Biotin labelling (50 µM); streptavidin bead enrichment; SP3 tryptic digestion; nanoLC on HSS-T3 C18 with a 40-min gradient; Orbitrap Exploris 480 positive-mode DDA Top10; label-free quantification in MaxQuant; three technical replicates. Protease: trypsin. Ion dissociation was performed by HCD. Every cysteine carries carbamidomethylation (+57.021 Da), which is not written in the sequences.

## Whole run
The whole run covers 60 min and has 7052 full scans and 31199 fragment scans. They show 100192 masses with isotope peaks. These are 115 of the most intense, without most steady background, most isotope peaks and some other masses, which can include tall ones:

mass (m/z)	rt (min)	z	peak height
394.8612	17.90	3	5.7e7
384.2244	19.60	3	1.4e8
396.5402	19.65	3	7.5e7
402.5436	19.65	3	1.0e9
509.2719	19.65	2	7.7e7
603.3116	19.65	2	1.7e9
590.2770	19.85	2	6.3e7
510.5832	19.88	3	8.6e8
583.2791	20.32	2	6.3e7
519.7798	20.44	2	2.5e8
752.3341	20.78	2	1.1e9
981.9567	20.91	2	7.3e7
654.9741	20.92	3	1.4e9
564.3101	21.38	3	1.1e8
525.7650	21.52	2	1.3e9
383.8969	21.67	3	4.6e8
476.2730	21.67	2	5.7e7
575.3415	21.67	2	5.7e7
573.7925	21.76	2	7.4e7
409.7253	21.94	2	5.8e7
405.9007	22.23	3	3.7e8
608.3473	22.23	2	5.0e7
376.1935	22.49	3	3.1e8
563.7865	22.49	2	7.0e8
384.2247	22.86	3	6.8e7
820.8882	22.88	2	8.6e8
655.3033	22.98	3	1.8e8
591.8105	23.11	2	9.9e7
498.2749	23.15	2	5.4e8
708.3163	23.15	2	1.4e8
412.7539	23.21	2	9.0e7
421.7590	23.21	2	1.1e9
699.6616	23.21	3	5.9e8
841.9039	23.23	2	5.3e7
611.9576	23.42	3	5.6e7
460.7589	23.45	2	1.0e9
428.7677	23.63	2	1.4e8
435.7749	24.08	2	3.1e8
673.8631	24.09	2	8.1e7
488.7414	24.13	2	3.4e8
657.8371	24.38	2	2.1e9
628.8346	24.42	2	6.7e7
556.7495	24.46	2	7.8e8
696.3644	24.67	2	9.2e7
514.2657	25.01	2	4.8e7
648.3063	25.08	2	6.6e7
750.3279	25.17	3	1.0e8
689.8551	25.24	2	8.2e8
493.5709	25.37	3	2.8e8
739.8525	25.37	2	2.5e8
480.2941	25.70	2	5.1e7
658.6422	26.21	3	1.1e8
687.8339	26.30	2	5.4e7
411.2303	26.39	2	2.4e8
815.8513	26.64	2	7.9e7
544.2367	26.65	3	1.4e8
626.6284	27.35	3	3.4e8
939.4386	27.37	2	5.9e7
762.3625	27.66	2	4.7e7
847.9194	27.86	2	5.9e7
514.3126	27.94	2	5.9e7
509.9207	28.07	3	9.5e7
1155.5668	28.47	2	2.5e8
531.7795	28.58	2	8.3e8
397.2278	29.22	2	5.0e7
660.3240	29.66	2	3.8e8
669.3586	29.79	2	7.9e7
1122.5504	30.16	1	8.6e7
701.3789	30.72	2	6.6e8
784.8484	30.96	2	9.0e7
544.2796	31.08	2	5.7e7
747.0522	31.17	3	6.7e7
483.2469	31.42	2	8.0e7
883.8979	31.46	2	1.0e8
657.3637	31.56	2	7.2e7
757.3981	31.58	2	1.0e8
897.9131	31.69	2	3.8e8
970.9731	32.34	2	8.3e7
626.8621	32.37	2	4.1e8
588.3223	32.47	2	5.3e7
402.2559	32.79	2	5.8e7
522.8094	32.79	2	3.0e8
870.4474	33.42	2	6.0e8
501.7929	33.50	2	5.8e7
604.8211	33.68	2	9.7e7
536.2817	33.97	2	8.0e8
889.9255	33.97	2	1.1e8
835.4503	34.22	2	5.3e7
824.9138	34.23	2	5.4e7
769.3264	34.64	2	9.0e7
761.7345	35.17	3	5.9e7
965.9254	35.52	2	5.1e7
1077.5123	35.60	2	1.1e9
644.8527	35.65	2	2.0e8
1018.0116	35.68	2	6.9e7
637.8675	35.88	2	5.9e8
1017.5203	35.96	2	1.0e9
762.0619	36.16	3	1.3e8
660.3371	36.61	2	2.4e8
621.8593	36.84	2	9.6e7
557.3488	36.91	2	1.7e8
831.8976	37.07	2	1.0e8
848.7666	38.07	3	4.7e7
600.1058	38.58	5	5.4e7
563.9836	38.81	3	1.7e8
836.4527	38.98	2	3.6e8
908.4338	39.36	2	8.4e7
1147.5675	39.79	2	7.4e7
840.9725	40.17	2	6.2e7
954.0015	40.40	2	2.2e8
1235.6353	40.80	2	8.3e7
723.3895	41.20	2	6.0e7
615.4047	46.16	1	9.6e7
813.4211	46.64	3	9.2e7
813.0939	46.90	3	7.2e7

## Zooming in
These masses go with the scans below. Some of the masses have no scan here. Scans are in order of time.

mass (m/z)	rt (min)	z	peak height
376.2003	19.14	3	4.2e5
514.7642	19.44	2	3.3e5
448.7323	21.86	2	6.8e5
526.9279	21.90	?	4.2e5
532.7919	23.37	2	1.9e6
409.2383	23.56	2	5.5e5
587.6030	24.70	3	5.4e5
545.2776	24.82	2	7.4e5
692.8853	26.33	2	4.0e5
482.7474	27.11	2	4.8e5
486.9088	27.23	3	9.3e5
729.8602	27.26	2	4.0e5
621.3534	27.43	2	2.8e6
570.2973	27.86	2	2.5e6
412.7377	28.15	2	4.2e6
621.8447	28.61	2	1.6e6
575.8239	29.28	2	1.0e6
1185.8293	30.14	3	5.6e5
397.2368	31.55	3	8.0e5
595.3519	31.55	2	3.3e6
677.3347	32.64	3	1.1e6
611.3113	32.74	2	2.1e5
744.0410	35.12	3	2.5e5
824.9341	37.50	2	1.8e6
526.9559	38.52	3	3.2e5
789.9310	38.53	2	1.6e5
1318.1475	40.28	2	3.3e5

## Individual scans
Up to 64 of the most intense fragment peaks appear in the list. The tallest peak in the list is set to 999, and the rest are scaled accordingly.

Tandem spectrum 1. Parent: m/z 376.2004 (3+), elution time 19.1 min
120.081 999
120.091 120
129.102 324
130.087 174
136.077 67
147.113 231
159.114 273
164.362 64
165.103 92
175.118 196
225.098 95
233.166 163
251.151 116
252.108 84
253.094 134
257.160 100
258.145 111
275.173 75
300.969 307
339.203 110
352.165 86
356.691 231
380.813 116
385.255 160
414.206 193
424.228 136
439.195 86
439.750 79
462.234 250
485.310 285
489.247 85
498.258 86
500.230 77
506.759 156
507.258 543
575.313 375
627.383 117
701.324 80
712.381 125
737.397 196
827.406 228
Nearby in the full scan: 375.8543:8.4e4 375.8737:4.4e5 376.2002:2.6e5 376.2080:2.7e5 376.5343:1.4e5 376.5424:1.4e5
Fragment matches:
175.118	y1
352.165	int. VDH
356.691	y6 2+
414.206	y7 2+
439.195	int. SVDH
462.234	y4
498.258	y9-H2O 2+
507.258	y9 2+
575.313	y5
712.381	y6
827.406	y7
Ranking:
#1 ISVDHIESAR: 0.99

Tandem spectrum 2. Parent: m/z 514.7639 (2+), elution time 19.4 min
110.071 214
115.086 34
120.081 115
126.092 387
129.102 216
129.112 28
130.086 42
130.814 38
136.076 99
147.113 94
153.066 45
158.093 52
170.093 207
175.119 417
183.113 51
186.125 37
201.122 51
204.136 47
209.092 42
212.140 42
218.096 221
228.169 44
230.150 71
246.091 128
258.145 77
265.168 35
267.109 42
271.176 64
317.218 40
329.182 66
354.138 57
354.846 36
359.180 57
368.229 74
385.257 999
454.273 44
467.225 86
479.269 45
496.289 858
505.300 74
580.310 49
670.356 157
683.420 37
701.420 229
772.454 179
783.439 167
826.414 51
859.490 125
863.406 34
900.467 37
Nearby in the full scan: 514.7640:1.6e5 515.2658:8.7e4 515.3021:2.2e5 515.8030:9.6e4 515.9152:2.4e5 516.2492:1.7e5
Fragment matches:
110.071	imm(H)
129.102	y1-H2O
130.086	y1-NH3
147.113	y1
186.125	y2-H2O
204.136	y2
218.096	a2
246.091	b2
317.218	y3
359.180	b3
454.273	y4
670.356	y6
783.439	y7
Ranking:
#1 NMISEHIGK: 0.99

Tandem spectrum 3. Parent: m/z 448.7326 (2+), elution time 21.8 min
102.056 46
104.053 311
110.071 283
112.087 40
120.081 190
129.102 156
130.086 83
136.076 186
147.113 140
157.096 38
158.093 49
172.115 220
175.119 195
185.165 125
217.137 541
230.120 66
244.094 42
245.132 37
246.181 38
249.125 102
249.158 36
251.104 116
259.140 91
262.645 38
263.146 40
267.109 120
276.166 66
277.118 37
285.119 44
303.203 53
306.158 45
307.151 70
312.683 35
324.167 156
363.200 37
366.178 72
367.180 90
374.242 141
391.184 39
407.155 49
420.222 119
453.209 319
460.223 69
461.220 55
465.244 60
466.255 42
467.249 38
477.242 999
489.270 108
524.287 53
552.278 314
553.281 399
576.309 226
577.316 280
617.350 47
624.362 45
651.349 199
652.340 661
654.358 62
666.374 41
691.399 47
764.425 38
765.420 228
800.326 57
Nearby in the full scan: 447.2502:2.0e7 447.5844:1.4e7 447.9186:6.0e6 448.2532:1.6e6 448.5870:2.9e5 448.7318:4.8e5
Fragment matches:
104.053	imm(M)
129.102	y1-H2O
130.086	y1-NH3
136.076	imm(Y)
147.113	y1
217.137	a2
244.094	int. DAG
245.132	b2
246.181	y2
303.203	y3
374.242	y4
407.155	int. YDAG
489.270	y5
652.340	y6
765.420	y7
Ranking:
#1 MLYDAGVK: 0.99
Another precursor seems to contribute: SVHEVVLVGGSTR, 3+, precursor 447.25. Ions: y1 175.119, y2 276.166, b3 324.167, y3 363.200, y4 420.222, b4 453.209, y5 477.242, b5 552.278, y6 576.309, b6 651.349

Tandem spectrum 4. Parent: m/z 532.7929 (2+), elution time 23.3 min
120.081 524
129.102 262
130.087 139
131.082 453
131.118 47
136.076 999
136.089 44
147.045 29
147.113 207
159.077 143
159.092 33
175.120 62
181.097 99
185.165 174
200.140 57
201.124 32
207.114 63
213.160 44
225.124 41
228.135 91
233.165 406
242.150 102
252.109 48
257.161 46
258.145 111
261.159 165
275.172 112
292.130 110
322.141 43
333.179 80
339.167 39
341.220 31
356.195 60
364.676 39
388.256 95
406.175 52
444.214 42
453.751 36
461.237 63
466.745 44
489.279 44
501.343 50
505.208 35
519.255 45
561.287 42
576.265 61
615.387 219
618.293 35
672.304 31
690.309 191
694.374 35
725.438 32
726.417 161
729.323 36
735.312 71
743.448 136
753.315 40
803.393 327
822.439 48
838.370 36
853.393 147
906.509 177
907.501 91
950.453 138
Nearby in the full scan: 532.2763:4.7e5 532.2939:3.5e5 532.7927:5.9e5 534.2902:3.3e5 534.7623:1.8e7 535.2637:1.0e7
Fragment matches:
129.102	y1-H2O
130.087	y1-NH3
131.082	a2
136.076	imm(Y)
147.113	y1
159.077	b2
200.140	int. NL-CO
228.135	int. NL
242.150	int. LQ
257.161	y2-H2O
258.145	y2-NH3
275.172	y2
292.130	int. YQ
322.141	b3
341.220	int. NLL
356.195	int. QNL
388.256	y3
406.175	int. YQN
453.751	y7 2+
489.279	y8 2+
501.343	y4
519.255	int. YQNL
615.387	y5
726.417	y6-NH3
743.448	y6
906.509	y7
Ranking:
#1 SAYQNLLQK: 0.99

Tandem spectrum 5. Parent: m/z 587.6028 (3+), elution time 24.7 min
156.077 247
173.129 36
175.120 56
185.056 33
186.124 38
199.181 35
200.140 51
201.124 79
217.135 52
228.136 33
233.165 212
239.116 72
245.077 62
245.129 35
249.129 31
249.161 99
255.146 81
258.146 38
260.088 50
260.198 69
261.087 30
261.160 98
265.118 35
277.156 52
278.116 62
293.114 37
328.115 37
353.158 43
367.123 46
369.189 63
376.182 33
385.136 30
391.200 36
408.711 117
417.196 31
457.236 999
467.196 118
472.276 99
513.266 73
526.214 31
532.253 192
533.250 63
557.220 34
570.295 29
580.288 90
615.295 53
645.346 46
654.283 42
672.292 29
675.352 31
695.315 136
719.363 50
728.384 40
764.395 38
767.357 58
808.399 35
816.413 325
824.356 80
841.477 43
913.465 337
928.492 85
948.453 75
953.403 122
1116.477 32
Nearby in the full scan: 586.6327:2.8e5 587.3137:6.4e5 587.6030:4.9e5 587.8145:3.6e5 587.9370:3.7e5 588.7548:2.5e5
Fragment matches:
156.077	y1
239.116	b2
255.146	y2
353.158	b3
369.189	y3
391.200	int. IYN
467.196	b4
532.253	y4
580.288	b5
645.346	y5
695.315	b6
808.399	y6
824.356	b7
953.403	b8
1116.477	b9
Ranking:
#1 HTNNLDEEYIYNVH: 0.99

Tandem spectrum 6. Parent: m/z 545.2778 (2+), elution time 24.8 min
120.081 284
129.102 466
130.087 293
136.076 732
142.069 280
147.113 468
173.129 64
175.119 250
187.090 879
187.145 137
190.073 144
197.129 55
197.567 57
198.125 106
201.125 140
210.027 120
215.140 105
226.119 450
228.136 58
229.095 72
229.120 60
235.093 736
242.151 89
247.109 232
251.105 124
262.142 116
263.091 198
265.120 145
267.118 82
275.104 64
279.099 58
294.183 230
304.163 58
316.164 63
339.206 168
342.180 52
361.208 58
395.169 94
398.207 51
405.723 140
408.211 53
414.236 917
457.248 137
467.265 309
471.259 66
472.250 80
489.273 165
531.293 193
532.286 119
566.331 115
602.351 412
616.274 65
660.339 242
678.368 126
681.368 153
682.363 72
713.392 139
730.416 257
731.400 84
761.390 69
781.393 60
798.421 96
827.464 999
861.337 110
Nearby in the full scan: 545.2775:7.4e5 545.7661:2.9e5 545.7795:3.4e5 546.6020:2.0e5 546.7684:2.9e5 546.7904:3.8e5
Fragment matches:
129.102	y1-H2O
130.087	y1-NH3
147.113	y1
235.093	a2
262.142	y2
263.091	b2
339.206	int. PQI
361.208	y3
405.723	y7-NH3 2+
414.236	y7 2+
467.265	int. PQIQ
471.259	y4-H2O
489.273	y4
566.331	int. PQIQV
602.351	y5
713.392	y6-NH3
730.416	y6
827.464	y7
Ranking:
#1 MMPQIQVDK: 0.99

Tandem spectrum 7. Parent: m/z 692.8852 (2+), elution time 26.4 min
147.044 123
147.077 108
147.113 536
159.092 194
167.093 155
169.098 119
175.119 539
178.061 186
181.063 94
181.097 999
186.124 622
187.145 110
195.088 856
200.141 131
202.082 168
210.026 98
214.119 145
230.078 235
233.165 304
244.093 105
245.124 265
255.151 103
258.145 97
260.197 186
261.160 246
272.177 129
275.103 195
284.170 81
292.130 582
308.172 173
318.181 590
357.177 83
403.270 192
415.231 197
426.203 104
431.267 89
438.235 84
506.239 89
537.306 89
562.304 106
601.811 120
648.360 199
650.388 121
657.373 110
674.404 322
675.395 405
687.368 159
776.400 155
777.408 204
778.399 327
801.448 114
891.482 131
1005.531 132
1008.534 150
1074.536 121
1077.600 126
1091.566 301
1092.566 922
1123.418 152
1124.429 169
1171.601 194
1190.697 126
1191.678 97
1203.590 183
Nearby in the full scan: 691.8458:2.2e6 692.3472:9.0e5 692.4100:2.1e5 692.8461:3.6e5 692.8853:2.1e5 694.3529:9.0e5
Fragment matches:
147.113	y1
167.093	a2
195.088	b2
260.197	y2
308.172	b3
1077.600	y9
Ranking:
#1 GHINEVAIQYIK: 0.90

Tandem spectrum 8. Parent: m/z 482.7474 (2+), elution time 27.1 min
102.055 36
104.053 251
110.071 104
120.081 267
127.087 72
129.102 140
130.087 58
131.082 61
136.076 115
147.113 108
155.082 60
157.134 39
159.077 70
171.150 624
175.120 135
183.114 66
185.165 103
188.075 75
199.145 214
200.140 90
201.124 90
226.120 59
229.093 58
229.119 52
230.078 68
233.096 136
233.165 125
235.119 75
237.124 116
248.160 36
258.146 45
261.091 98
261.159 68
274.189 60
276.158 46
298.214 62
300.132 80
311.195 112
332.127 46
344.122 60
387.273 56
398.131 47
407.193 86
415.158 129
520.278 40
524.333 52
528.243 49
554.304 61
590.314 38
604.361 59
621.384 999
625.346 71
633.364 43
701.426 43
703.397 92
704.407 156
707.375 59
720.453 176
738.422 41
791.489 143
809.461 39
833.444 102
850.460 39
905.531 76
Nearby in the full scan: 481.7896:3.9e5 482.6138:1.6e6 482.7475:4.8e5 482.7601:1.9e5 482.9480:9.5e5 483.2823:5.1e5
Fragment matches:
102.055	imm(E)
104.053	imm(M)
129.102	y1-H2O
130.087	y1-NH3
147.113	y1
233.096	a2
258.146	y2-H2O
261.091	b2
276.158	y2
332.127	b3
407.193	y3
520.278	y4
633.364	y5
704.407	y6
833.444	y7
Ranking:
#1 MEALLMEK: 0.99
Another precursor seems to contribute: VVIDNNAVPHLVR, 3+, precursor 482.61. Ions: y1 175.120, b2 199.145, y2 274.189, y3 387.273, y4 524.333, y5 621.384, y6 720.453, y7 791.489, y8 905.531

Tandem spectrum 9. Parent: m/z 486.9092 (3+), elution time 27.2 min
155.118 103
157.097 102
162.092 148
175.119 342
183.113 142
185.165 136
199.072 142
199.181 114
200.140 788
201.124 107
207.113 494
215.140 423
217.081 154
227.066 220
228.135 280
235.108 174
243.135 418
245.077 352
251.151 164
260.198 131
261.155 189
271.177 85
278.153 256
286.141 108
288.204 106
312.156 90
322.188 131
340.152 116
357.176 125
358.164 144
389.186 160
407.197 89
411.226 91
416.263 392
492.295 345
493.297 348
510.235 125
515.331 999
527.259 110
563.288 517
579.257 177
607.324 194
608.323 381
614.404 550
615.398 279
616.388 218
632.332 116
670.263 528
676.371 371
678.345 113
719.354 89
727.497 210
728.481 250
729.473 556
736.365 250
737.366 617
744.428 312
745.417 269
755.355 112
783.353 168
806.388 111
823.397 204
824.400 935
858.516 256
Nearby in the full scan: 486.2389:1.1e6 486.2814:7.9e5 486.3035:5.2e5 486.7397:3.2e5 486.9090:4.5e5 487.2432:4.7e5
Fragment matches:
251.151	b2
278.153	y2
389.186	y3-H2O
407.197	y3
510.235	b5
563.288	y5
670.263	b6
676.371	y6
755.355	a7
783.353	b7
Ranking:
#1 LHGSDCILGVEMK: 0.90
Another precursor seems to contribute: FSEDGIFR, 2+, precursor 485.74. Ions: y1 175.119, b2 235.108, y2 322.188, y4 492.295, y5 607.324, y6 736.365, y7 823.397

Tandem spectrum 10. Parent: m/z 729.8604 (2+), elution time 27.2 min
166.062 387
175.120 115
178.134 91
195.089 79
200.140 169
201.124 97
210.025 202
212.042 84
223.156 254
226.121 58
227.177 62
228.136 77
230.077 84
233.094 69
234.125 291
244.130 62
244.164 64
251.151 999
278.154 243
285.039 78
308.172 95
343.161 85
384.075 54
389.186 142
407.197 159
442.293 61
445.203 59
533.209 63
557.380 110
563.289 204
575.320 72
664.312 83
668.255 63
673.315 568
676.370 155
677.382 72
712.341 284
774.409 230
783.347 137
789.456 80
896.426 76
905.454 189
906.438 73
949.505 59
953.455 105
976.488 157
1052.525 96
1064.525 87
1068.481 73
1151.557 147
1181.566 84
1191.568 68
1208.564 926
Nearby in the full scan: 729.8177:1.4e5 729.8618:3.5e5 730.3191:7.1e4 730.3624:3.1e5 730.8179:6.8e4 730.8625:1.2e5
Same neutral mass as scan 9, at another charge and at about the same time. Recurring here: scan 9's b2, b7, y2, y3, y5 and y6.
Fragment matches:
195.089	int. HG
223.156	a2
227.177	int. IL
251.151	b2
278.154	y2
308.172	b3
389.186	y3-H2O
407.197	y3
563.289	y5
664.312	y12-H2O 2+
673.315	y12 2+
676.370	y6
783.347	b7
789.456	y7
896.426	b8
953.455	b9
1052.525	b10
1064.525	y9
1151.557	y10
1181.566	b11
1208.564	y11
Ranking:
#1 LHGSDCILGVEMK: 0.99

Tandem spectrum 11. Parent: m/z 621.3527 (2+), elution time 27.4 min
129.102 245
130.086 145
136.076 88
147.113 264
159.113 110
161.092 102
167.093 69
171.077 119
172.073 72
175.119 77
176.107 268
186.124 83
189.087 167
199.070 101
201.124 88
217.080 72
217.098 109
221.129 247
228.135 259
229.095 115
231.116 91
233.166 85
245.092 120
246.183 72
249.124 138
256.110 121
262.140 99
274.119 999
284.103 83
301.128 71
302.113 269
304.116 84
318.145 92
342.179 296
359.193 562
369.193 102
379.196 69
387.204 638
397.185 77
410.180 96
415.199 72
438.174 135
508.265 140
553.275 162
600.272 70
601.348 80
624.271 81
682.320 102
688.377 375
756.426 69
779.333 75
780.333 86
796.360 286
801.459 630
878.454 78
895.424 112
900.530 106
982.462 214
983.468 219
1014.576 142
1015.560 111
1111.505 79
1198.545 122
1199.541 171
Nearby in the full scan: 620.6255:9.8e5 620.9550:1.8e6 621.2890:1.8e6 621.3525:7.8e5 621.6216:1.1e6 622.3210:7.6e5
Fragment matches:
175.119	y1
228.135	b2
342.179	b3
601.348	y6
688.377	y7
801.459	y8
900.530	y9
1014.576	y10
Ranking:
#1 LNNVLSAVQGAR: 0.99

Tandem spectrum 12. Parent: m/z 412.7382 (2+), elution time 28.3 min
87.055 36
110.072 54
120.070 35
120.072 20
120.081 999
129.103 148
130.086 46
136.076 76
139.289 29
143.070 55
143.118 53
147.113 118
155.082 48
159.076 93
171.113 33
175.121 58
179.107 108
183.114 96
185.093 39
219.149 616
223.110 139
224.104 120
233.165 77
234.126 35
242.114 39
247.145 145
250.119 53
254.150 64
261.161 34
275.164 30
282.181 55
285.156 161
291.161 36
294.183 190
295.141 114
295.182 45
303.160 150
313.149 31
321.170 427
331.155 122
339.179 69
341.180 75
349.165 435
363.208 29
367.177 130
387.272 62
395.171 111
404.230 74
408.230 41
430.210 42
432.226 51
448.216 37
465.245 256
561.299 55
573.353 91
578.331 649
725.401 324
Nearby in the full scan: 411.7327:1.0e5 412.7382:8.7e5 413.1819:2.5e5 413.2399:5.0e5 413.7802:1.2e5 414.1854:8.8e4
Fragment matches:
87.055	imm(N)
120.081	imm(F)
129.103	y1-H2O
130.086	y1-NH3
143.118	int. LG-CO
147.113	y1
171.113	int. LG
219.149	a2
233.165	int. FL-CO
247.145	b2
261.161	int. FL
285.156	int. LGN
294.183	y2
363.208	y6 2+
404.230	precursor-NH3 2+
408.230	y3
432.226	int. FLGN
448.216	y4-NH3
465.245	y4
561.299	y5-NH3
578.331	y5
725.401	y6
Ranking:
#1 VFLGNFK: 0.99

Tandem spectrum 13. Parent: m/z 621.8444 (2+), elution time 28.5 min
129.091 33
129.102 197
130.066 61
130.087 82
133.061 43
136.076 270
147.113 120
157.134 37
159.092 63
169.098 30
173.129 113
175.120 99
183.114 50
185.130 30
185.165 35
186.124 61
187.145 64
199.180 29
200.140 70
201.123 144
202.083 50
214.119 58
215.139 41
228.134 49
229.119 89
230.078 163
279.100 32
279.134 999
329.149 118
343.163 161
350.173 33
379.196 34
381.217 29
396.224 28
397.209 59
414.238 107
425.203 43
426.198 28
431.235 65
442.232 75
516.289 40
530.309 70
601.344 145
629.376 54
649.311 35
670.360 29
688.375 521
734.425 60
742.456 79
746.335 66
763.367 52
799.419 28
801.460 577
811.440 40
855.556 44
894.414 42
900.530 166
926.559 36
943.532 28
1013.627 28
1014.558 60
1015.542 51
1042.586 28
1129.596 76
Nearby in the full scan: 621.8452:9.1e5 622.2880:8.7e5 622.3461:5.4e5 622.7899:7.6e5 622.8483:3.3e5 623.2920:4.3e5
Relative to scan 11, the neutral mass is about 0.98 Da heavier. Recurring here: scan 11's y1, y6, y7, y8 and y9. Moved by the same mass: that scan's b2 to 229.119, b3 to 343.163.
Fragment matches:
175.120	y1
201.123	a2
229.119	b2
329.149	int. N(+0.98)NV
343.163	b3
414.238	a4
425.203	b4-NH3
431.235	y4
442.232	b4
530.309	y5
601.344	y6
670.360	y7-H2O
688.375	y7
801.460	y8
900.530	y9
1129.596	y11
Ranking:
#1 LN(+0.98)NVLSAVQGAR: 0.85
#2 LNN(+0.98)VLSAVQGAR: 0.15
Localization is not certain.

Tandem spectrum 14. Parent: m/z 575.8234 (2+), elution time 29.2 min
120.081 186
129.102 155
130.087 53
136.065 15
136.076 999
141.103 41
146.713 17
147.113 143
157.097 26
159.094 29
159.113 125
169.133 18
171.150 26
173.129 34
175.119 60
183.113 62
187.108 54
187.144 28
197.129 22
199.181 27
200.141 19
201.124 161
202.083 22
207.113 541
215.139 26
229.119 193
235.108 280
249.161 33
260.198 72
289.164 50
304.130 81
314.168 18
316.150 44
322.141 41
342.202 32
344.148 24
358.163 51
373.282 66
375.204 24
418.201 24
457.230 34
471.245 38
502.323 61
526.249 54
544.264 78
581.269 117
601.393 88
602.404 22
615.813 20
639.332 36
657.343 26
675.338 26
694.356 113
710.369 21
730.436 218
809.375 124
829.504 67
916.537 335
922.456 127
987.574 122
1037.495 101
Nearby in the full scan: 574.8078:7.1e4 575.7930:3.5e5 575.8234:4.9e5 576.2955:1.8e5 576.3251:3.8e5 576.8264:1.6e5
Fragment matches:
129.102	y1-H2O
130.087	y1-NH3
136.076	imm(Y)
147.113	y1
159.113	int. SV-CO
187.108	int. SV
207.113	a2
235.108	b2
260.198	y2
304.130	b3-H2O
316.150	int. SVE
322.141	b3
358.163	int. EVE
373.282	y3
471.245	int. EVEI
502.323	y4
601.393	y5
730.436	y6
829.504	y7
916.537	y8
987.574	y9
Ranking:
#1 YASVEVEIIK: 0.99
Another precursor seems to contribute: LDLDLYENR, 2+, precursor 575.79. Ions: y1 175.119, b2 229.119, y2 289.164, b3 342.202, b4 457.230, y4 581.269, y5 694.356, y6 809.375, y8 1037.495

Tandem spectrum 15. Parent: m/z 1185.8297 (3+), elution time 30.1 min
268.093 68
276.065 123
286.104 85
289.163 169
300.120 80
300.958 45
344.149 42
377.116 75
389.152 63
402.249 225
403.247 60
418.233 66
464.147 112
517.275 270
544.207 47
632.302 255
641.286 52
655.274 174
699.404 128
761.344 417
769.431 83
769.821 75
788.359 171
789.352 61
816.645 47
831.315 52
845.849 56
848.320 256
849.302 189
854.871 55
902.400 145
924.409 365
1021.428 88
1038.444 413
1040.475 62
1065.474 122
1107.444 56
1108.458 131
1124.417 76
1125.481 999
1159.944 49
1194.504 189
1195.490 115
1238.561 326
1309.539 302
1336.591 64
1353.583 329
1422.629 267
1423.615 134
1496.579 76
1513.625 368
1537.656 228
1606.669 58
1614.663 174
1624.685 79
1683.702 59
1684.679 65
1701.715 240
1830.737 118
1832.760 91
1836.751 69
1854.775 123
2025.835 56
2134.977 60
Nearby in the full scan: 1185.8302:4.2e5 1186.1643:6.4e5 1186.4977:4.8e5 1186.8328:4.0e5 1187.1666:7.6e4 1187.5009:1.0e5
Fragment matches:
276.065	int. CD
289.163	y2
344.149	int. DID
377.116	int. TCD
389.152	int. CDL
402.249	y3
464.147	int. STCD
517.275	y4
632.302	y5
655.274	b11 2+
761.344	y6
788.359	b7
902.400	b8
924.409	y7
1021.428	y8-NH3
1038.444	y8
1065.474	b9
1108.458	y9-NH3
1125.481	y9
1194.504	b10
1238.561	y10
1309.539	b11
1336.591	y11-NH3
1353.583	y11
1422.629	b12
1496.579	y12-NH3
1513.625	y12
1537.656	b13
1606.669	b14-H2O
1614.663	y13
1624.685	b14
1683.702	y14-H2O
1684.679	y14-NH3
1701.715	y14
1830.737	y15
1836.751	b16-H2O
1854.775	b16
2025.835	b18-NH3
Ranking:
#1 FSSDTLHNYEDIDSTESTCDLSNYEDDLNR: 0.99

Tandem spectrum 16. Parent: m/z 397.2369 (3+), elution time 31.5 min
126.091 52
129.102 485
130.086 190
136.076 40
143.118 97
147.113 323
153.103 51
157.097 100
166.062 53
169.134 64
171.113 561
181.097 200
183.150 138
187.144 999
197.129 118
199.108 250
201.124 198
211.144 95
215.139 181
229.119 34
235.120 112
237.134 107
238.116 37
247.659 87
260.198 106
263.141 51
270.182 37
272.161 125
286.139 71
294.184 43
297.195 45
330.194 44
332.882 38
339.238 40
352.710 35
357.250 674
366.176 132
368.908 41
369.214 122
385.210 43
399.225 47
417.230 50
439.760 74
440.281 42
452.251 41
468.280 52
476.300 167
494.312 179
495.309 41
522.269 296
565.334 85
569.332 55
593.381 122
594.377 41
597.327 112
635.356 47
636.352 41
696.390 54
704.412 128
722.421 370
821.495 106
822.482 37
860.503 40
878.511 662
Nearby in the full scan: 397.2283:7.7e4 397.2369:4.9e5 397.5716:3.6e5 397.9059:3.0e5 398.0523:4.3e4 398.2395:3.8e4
Fragment matches:
129.102	y1-H2O
130.086	y1-NH3
147.113	y1
157.097	int. GV
171.113	a2
181.097	b2-H2O
183.150	int. PL-CO
187.144	int. TL-CO
197.129	int. TL-H2O
199.108	b2
201.124	int. VE-CO
211.144	int. PL
215.139	int. TL
229.119	int. VE
235.120	int. HP
237.134	int. VH
247.659	y4 2+
260.198	y2
270.182	int. LGV
272.161	int. TLG
286.139	int. GVE
294.184	b3-H2O
297.195	y5 2+
339.238	y3-H2O
352.710	y6-H2O 2+
357.250	y3
366.176	int. EVH
369.214	b4
385.210	int. GVEV
399.225	int. LGVE
417.230	b8 2+
439.760	y8 2+
468.280	b5
476.300	y4-H2O
494.312	y4
569.332	a6
593.381	y5
597.327	b6
696.390	b7
704.412	y6-H2O
722.421	y6
821.495	y7
860.503	y8-H2O
878.511	y8
Ranking:
#1 PTLGVEVHPLK: 0.99

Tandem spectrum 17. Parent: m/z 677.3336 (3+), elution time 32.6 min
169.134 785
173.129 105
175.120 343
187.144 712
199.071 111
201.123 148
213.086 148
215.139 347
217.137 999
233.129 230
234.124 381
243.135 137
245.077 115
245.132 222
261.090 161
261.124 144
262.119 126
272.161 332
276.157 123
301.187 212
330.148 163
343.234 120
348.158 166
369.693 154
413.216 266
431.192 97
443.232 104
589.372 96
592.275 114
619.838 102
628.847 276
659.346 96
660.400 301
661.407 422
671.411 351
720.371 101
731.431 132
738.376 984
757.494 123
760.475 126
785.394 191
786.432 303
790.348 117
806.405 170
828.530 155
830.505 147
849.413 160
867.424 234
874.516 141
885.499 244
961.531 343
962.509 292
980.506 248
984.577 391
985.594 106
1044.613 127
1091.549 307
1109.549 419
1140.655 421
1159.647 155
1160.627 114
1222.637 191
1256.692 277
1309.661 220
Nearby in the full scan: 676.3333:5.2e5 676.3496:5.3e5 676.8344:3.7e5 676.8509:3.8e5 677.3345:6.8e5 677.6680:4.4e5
Fragment matches:
217.137	a2
245.132	b2
276.157	y2
348.158	int. SPY
369.693	y6 2+
413.216	y3
592.275	int. PLDHE
720.371	y6-H2O
738.376	y6
785.394	y13 2+
790.348	b7-H2O
849.413	y7-H2O
867.424	y7
962.509	y8-H2O
980.506	y8
1091.549	y9-H2O
1109.549	y9
1222.637	y10
1309.661	y11
Ranking:
#1 IMESPYSIELEPLDHEK: 0.99
Another precursor seems to contribute: TIGVVVDPIQSVK, 2+, precursor 677.90. Ions: b2 215.139, b3 272.161, y6 671.411, y7 786.432, y9 984.577

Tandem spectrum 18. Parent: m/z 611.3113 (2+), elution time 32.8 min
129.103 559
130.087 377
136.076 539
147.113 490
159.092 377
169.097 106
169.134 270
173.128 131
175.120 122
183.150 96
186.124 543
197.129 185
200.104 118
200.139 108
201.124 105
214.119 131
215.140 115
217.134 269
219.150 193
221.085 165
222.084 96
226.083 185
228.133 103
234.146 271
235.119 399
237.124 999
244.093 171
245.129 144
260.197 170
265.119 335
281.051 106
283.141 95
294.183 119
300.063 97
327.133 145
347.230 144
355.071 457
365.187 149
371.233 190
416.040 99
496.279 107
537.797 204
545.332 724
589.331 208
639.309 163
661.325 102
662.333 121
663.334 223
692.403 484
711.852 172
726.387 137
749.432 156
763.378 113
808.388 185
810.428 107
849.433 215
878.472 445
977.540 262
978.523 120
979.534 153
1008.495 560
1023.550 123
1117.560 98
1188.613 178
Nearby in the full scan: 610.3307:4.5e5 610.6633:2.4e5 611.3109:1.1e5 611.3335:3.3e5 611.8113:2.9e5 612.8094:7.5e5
Fragment matches:
175.120	y1
186.124	a2
214.119	b2
283.141	b3-H2O
661.325	y5
808.388	y6
1008.495	y8
Ranking:
#1 NVSLFDIEER: 0.60

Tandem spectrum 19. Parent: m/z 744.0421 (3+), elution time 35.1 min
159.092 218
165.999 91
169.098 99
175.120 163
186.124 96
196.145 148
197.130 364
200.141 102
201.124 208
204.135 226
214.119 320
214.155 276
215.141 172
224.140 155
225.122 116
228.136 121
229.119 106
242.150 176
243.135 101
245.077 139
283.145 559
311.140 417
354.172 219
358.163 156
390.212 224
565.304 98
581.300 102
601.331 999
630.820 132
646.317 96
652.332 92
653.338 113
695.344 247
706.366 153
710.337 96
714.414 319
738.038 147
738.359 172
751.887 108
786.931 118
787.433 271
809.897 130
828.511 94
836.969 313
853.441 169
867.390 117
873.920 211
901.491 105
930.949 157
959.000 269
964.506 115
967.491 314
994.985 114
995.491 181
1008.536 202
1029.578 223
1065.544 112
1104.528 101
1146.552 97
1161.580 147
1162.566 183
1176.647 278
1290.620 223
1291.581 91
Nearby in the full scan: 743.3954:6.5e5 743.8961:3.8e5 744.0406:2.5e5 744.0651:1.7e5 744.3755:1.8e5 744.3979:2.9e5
Fragment matches:
175.120	y1
186.124	y3-H2O 2+
214.155	a2
224.140	b2-H2O
225.122	b2-NH3
242.150	b2
354.172	b3-NH3
358.163	int. IED
601.331	y5-H2O
695.344	y12 2+
706.366	y6
710.337	b6-H2O
738.038	precursor-H2O 3+
738.359	precursor-NH3 3+
751.887	y13 2+
853.441	y7
873.920	y15 2+
967.491	y8
994.985	y17 2+
995.491	y17 2+ isotope
1161.580	y10
1290.620	y11
Ranking:
#1 QIEIEDIVEGHNFSETLTR: 0.99

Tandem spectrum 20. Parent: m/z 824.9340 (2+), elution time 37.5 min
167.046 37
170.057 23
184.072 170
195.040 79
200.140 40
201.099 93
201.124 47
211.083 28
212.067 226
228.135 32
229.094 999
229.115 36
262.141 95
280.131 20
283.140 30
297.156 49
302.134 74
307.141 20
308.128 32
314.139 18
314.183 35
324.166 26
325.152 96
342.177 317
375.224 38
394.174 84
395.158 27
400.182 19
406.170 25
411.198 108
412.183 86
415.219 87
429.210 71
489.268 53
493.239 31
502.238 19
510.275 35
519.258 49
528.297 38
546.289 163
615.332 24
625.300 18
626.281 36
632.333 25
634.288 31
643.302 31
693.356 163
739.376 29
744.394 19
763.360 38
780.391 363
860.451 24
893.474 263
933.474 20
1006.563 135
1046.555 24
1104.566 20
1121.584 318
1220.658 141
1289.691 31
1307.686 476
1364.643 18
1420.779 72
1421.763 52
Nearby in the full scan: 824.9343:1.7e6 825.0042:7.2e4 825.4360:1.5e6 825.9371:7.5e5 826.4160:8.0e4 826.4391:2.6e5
Fragment matches:
200.140	int. NI-CO
201.099	a2
201.124	int. IS
211.083	b2-H2O
212.067	b2-NH3
228.135	int. NI
229.094	b2
262.141	y2
302.134	int. SVD
314.183	a3
324.166	b3-H2O
325.152	b3-NH3
342.177	b3
375.224	y3
400.182	int. GNID
406.170	int. SFGN
411.198	b4-H2O
412.183	b4-NH3
415.219	int. ISVD
429.210	b4
489.268	y4
546.289	y5
625.300	b6-H2O
626.281	b6-NH3
643.302	b6
693.356	y6
763.360	y7-NH3
780.391	y7
893.474	y8
1006.563	y9
1104.566	y10-NH3
1121.584	y10
1220.658	y11
1307.686	y12
1420.779	y13
Ranking:
#1 NNISVDIISFGNIDK: 0.99

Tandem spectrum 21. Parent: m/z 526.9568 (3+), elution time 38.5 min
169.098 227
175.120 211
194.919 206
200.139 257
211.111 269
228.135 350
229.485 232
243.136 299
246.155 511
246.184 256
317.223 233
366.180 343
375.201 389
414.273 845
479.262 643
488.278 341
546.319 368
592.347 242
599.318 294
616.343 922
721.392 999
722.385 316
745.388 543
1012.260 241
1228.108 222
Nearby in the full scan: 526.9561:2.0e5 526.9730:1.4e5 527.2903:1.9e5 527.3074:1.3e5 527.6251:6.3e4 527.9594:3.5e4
Fragment matches:
175.120	y1
243.136	int. LE
246.155	y2
366.180	b3
375.201	y3
479.262	b4
488.278	y4
592.347	b5
599.318	y5-NH3
616.343	y5
721.392	b6
745.388	y6
Ranking:
#1 HDLLLELEQLEAR: 0.99

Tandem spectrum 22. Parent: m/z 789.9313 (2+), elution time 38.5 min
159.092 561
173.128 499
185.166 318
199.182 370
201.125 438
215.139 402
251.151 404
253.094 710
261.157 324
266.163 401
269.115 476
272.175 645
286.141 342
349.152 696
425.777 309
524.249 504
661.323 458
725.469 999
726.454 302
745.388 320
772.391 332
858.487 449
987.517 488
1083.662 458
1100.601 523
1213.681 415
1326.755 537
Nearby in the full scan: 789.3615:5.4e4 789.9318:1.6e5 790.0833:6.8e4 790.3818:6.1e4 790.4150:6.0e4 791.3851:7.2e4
Fragment matches:
253.094	b2
745.388	y6
987.517	y8
1100.601	y9
1213.681	y10
1326.755	y11
Ranking:
#1 HDLLLELEQLEAR: 0.90

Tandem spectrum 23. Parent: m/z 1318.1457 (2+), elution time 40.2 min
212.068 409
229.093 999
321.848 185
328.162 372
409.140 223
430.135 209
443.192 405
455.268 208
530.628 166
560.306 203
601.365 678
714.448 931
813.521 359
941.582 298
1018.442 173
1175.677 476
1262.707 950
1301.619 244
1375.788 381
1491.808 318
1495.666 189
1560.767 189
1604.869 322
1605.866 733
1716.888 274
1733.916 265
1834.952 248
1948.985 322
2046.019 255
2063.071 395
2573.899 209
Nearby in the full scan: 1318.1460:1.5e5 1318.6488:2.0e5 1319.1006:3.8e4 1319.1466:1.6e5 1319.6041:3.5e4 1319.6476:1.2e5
Fragment matches:
212.068	b2-NH3
229.093	b2
328.162	b3
443.192	b4
601.365	y5
714.448	y6
813.521	y7
941.582	y8
1175.677	y10
1262.707	y11
1375.788	y12
1604.869	y14
Ranking:
#1 NNVDMNNTQNDISSFQVLNNIIK: 0.99

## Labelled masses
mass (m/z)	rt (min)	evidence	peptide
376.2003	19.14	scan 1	ISVDHIESAR
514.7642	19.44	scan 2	NMISEHIGK
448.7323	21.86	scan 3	MLYDAGVK
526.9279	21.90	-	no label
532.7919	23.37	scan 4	SAYQNLLQK
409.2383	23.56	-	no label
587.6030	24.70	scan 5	HTNNLDEEYIYNVH
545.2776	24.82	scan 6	MMPQIQVDK
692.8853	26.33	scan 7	GHINEVAIQYIK
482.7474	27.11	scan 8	MEALLMEK
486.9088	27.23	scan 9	LHGSDCILGVEMK
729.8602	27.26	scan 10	LHGSDCILGVEMK
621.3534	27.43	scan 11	LNNVLSAVQGAR
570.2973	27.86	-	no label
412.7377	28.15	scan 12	VFLGNFK
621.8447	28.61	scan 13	LN(+0.98)NVLSAVQGAR (site uncertain)
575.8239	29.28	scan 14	YASVEVEIIK
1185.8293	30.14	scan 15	FSSDTLHNYEDIDSTESTCDLSNYEDDLNR
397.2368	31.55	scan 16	PTLGVEVHPLK
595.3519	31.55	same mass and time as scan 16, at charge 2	PTLGVEVHPLK
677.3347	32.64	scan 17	IMESPYSIELEPLDHEK
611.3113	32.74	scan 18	NVSLFDIEER (uncertain)
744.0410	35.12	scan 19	QIEIEDIVEGHNFSETLTR
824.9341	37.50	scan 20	NNISVDIISFGNIDK
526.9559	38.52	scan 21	HDLLLELEQLEAR
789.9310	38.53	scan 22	HDLLLELEQLEAR
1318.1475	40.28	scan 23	NNVDMNNTQNDISSFQVLNNIIK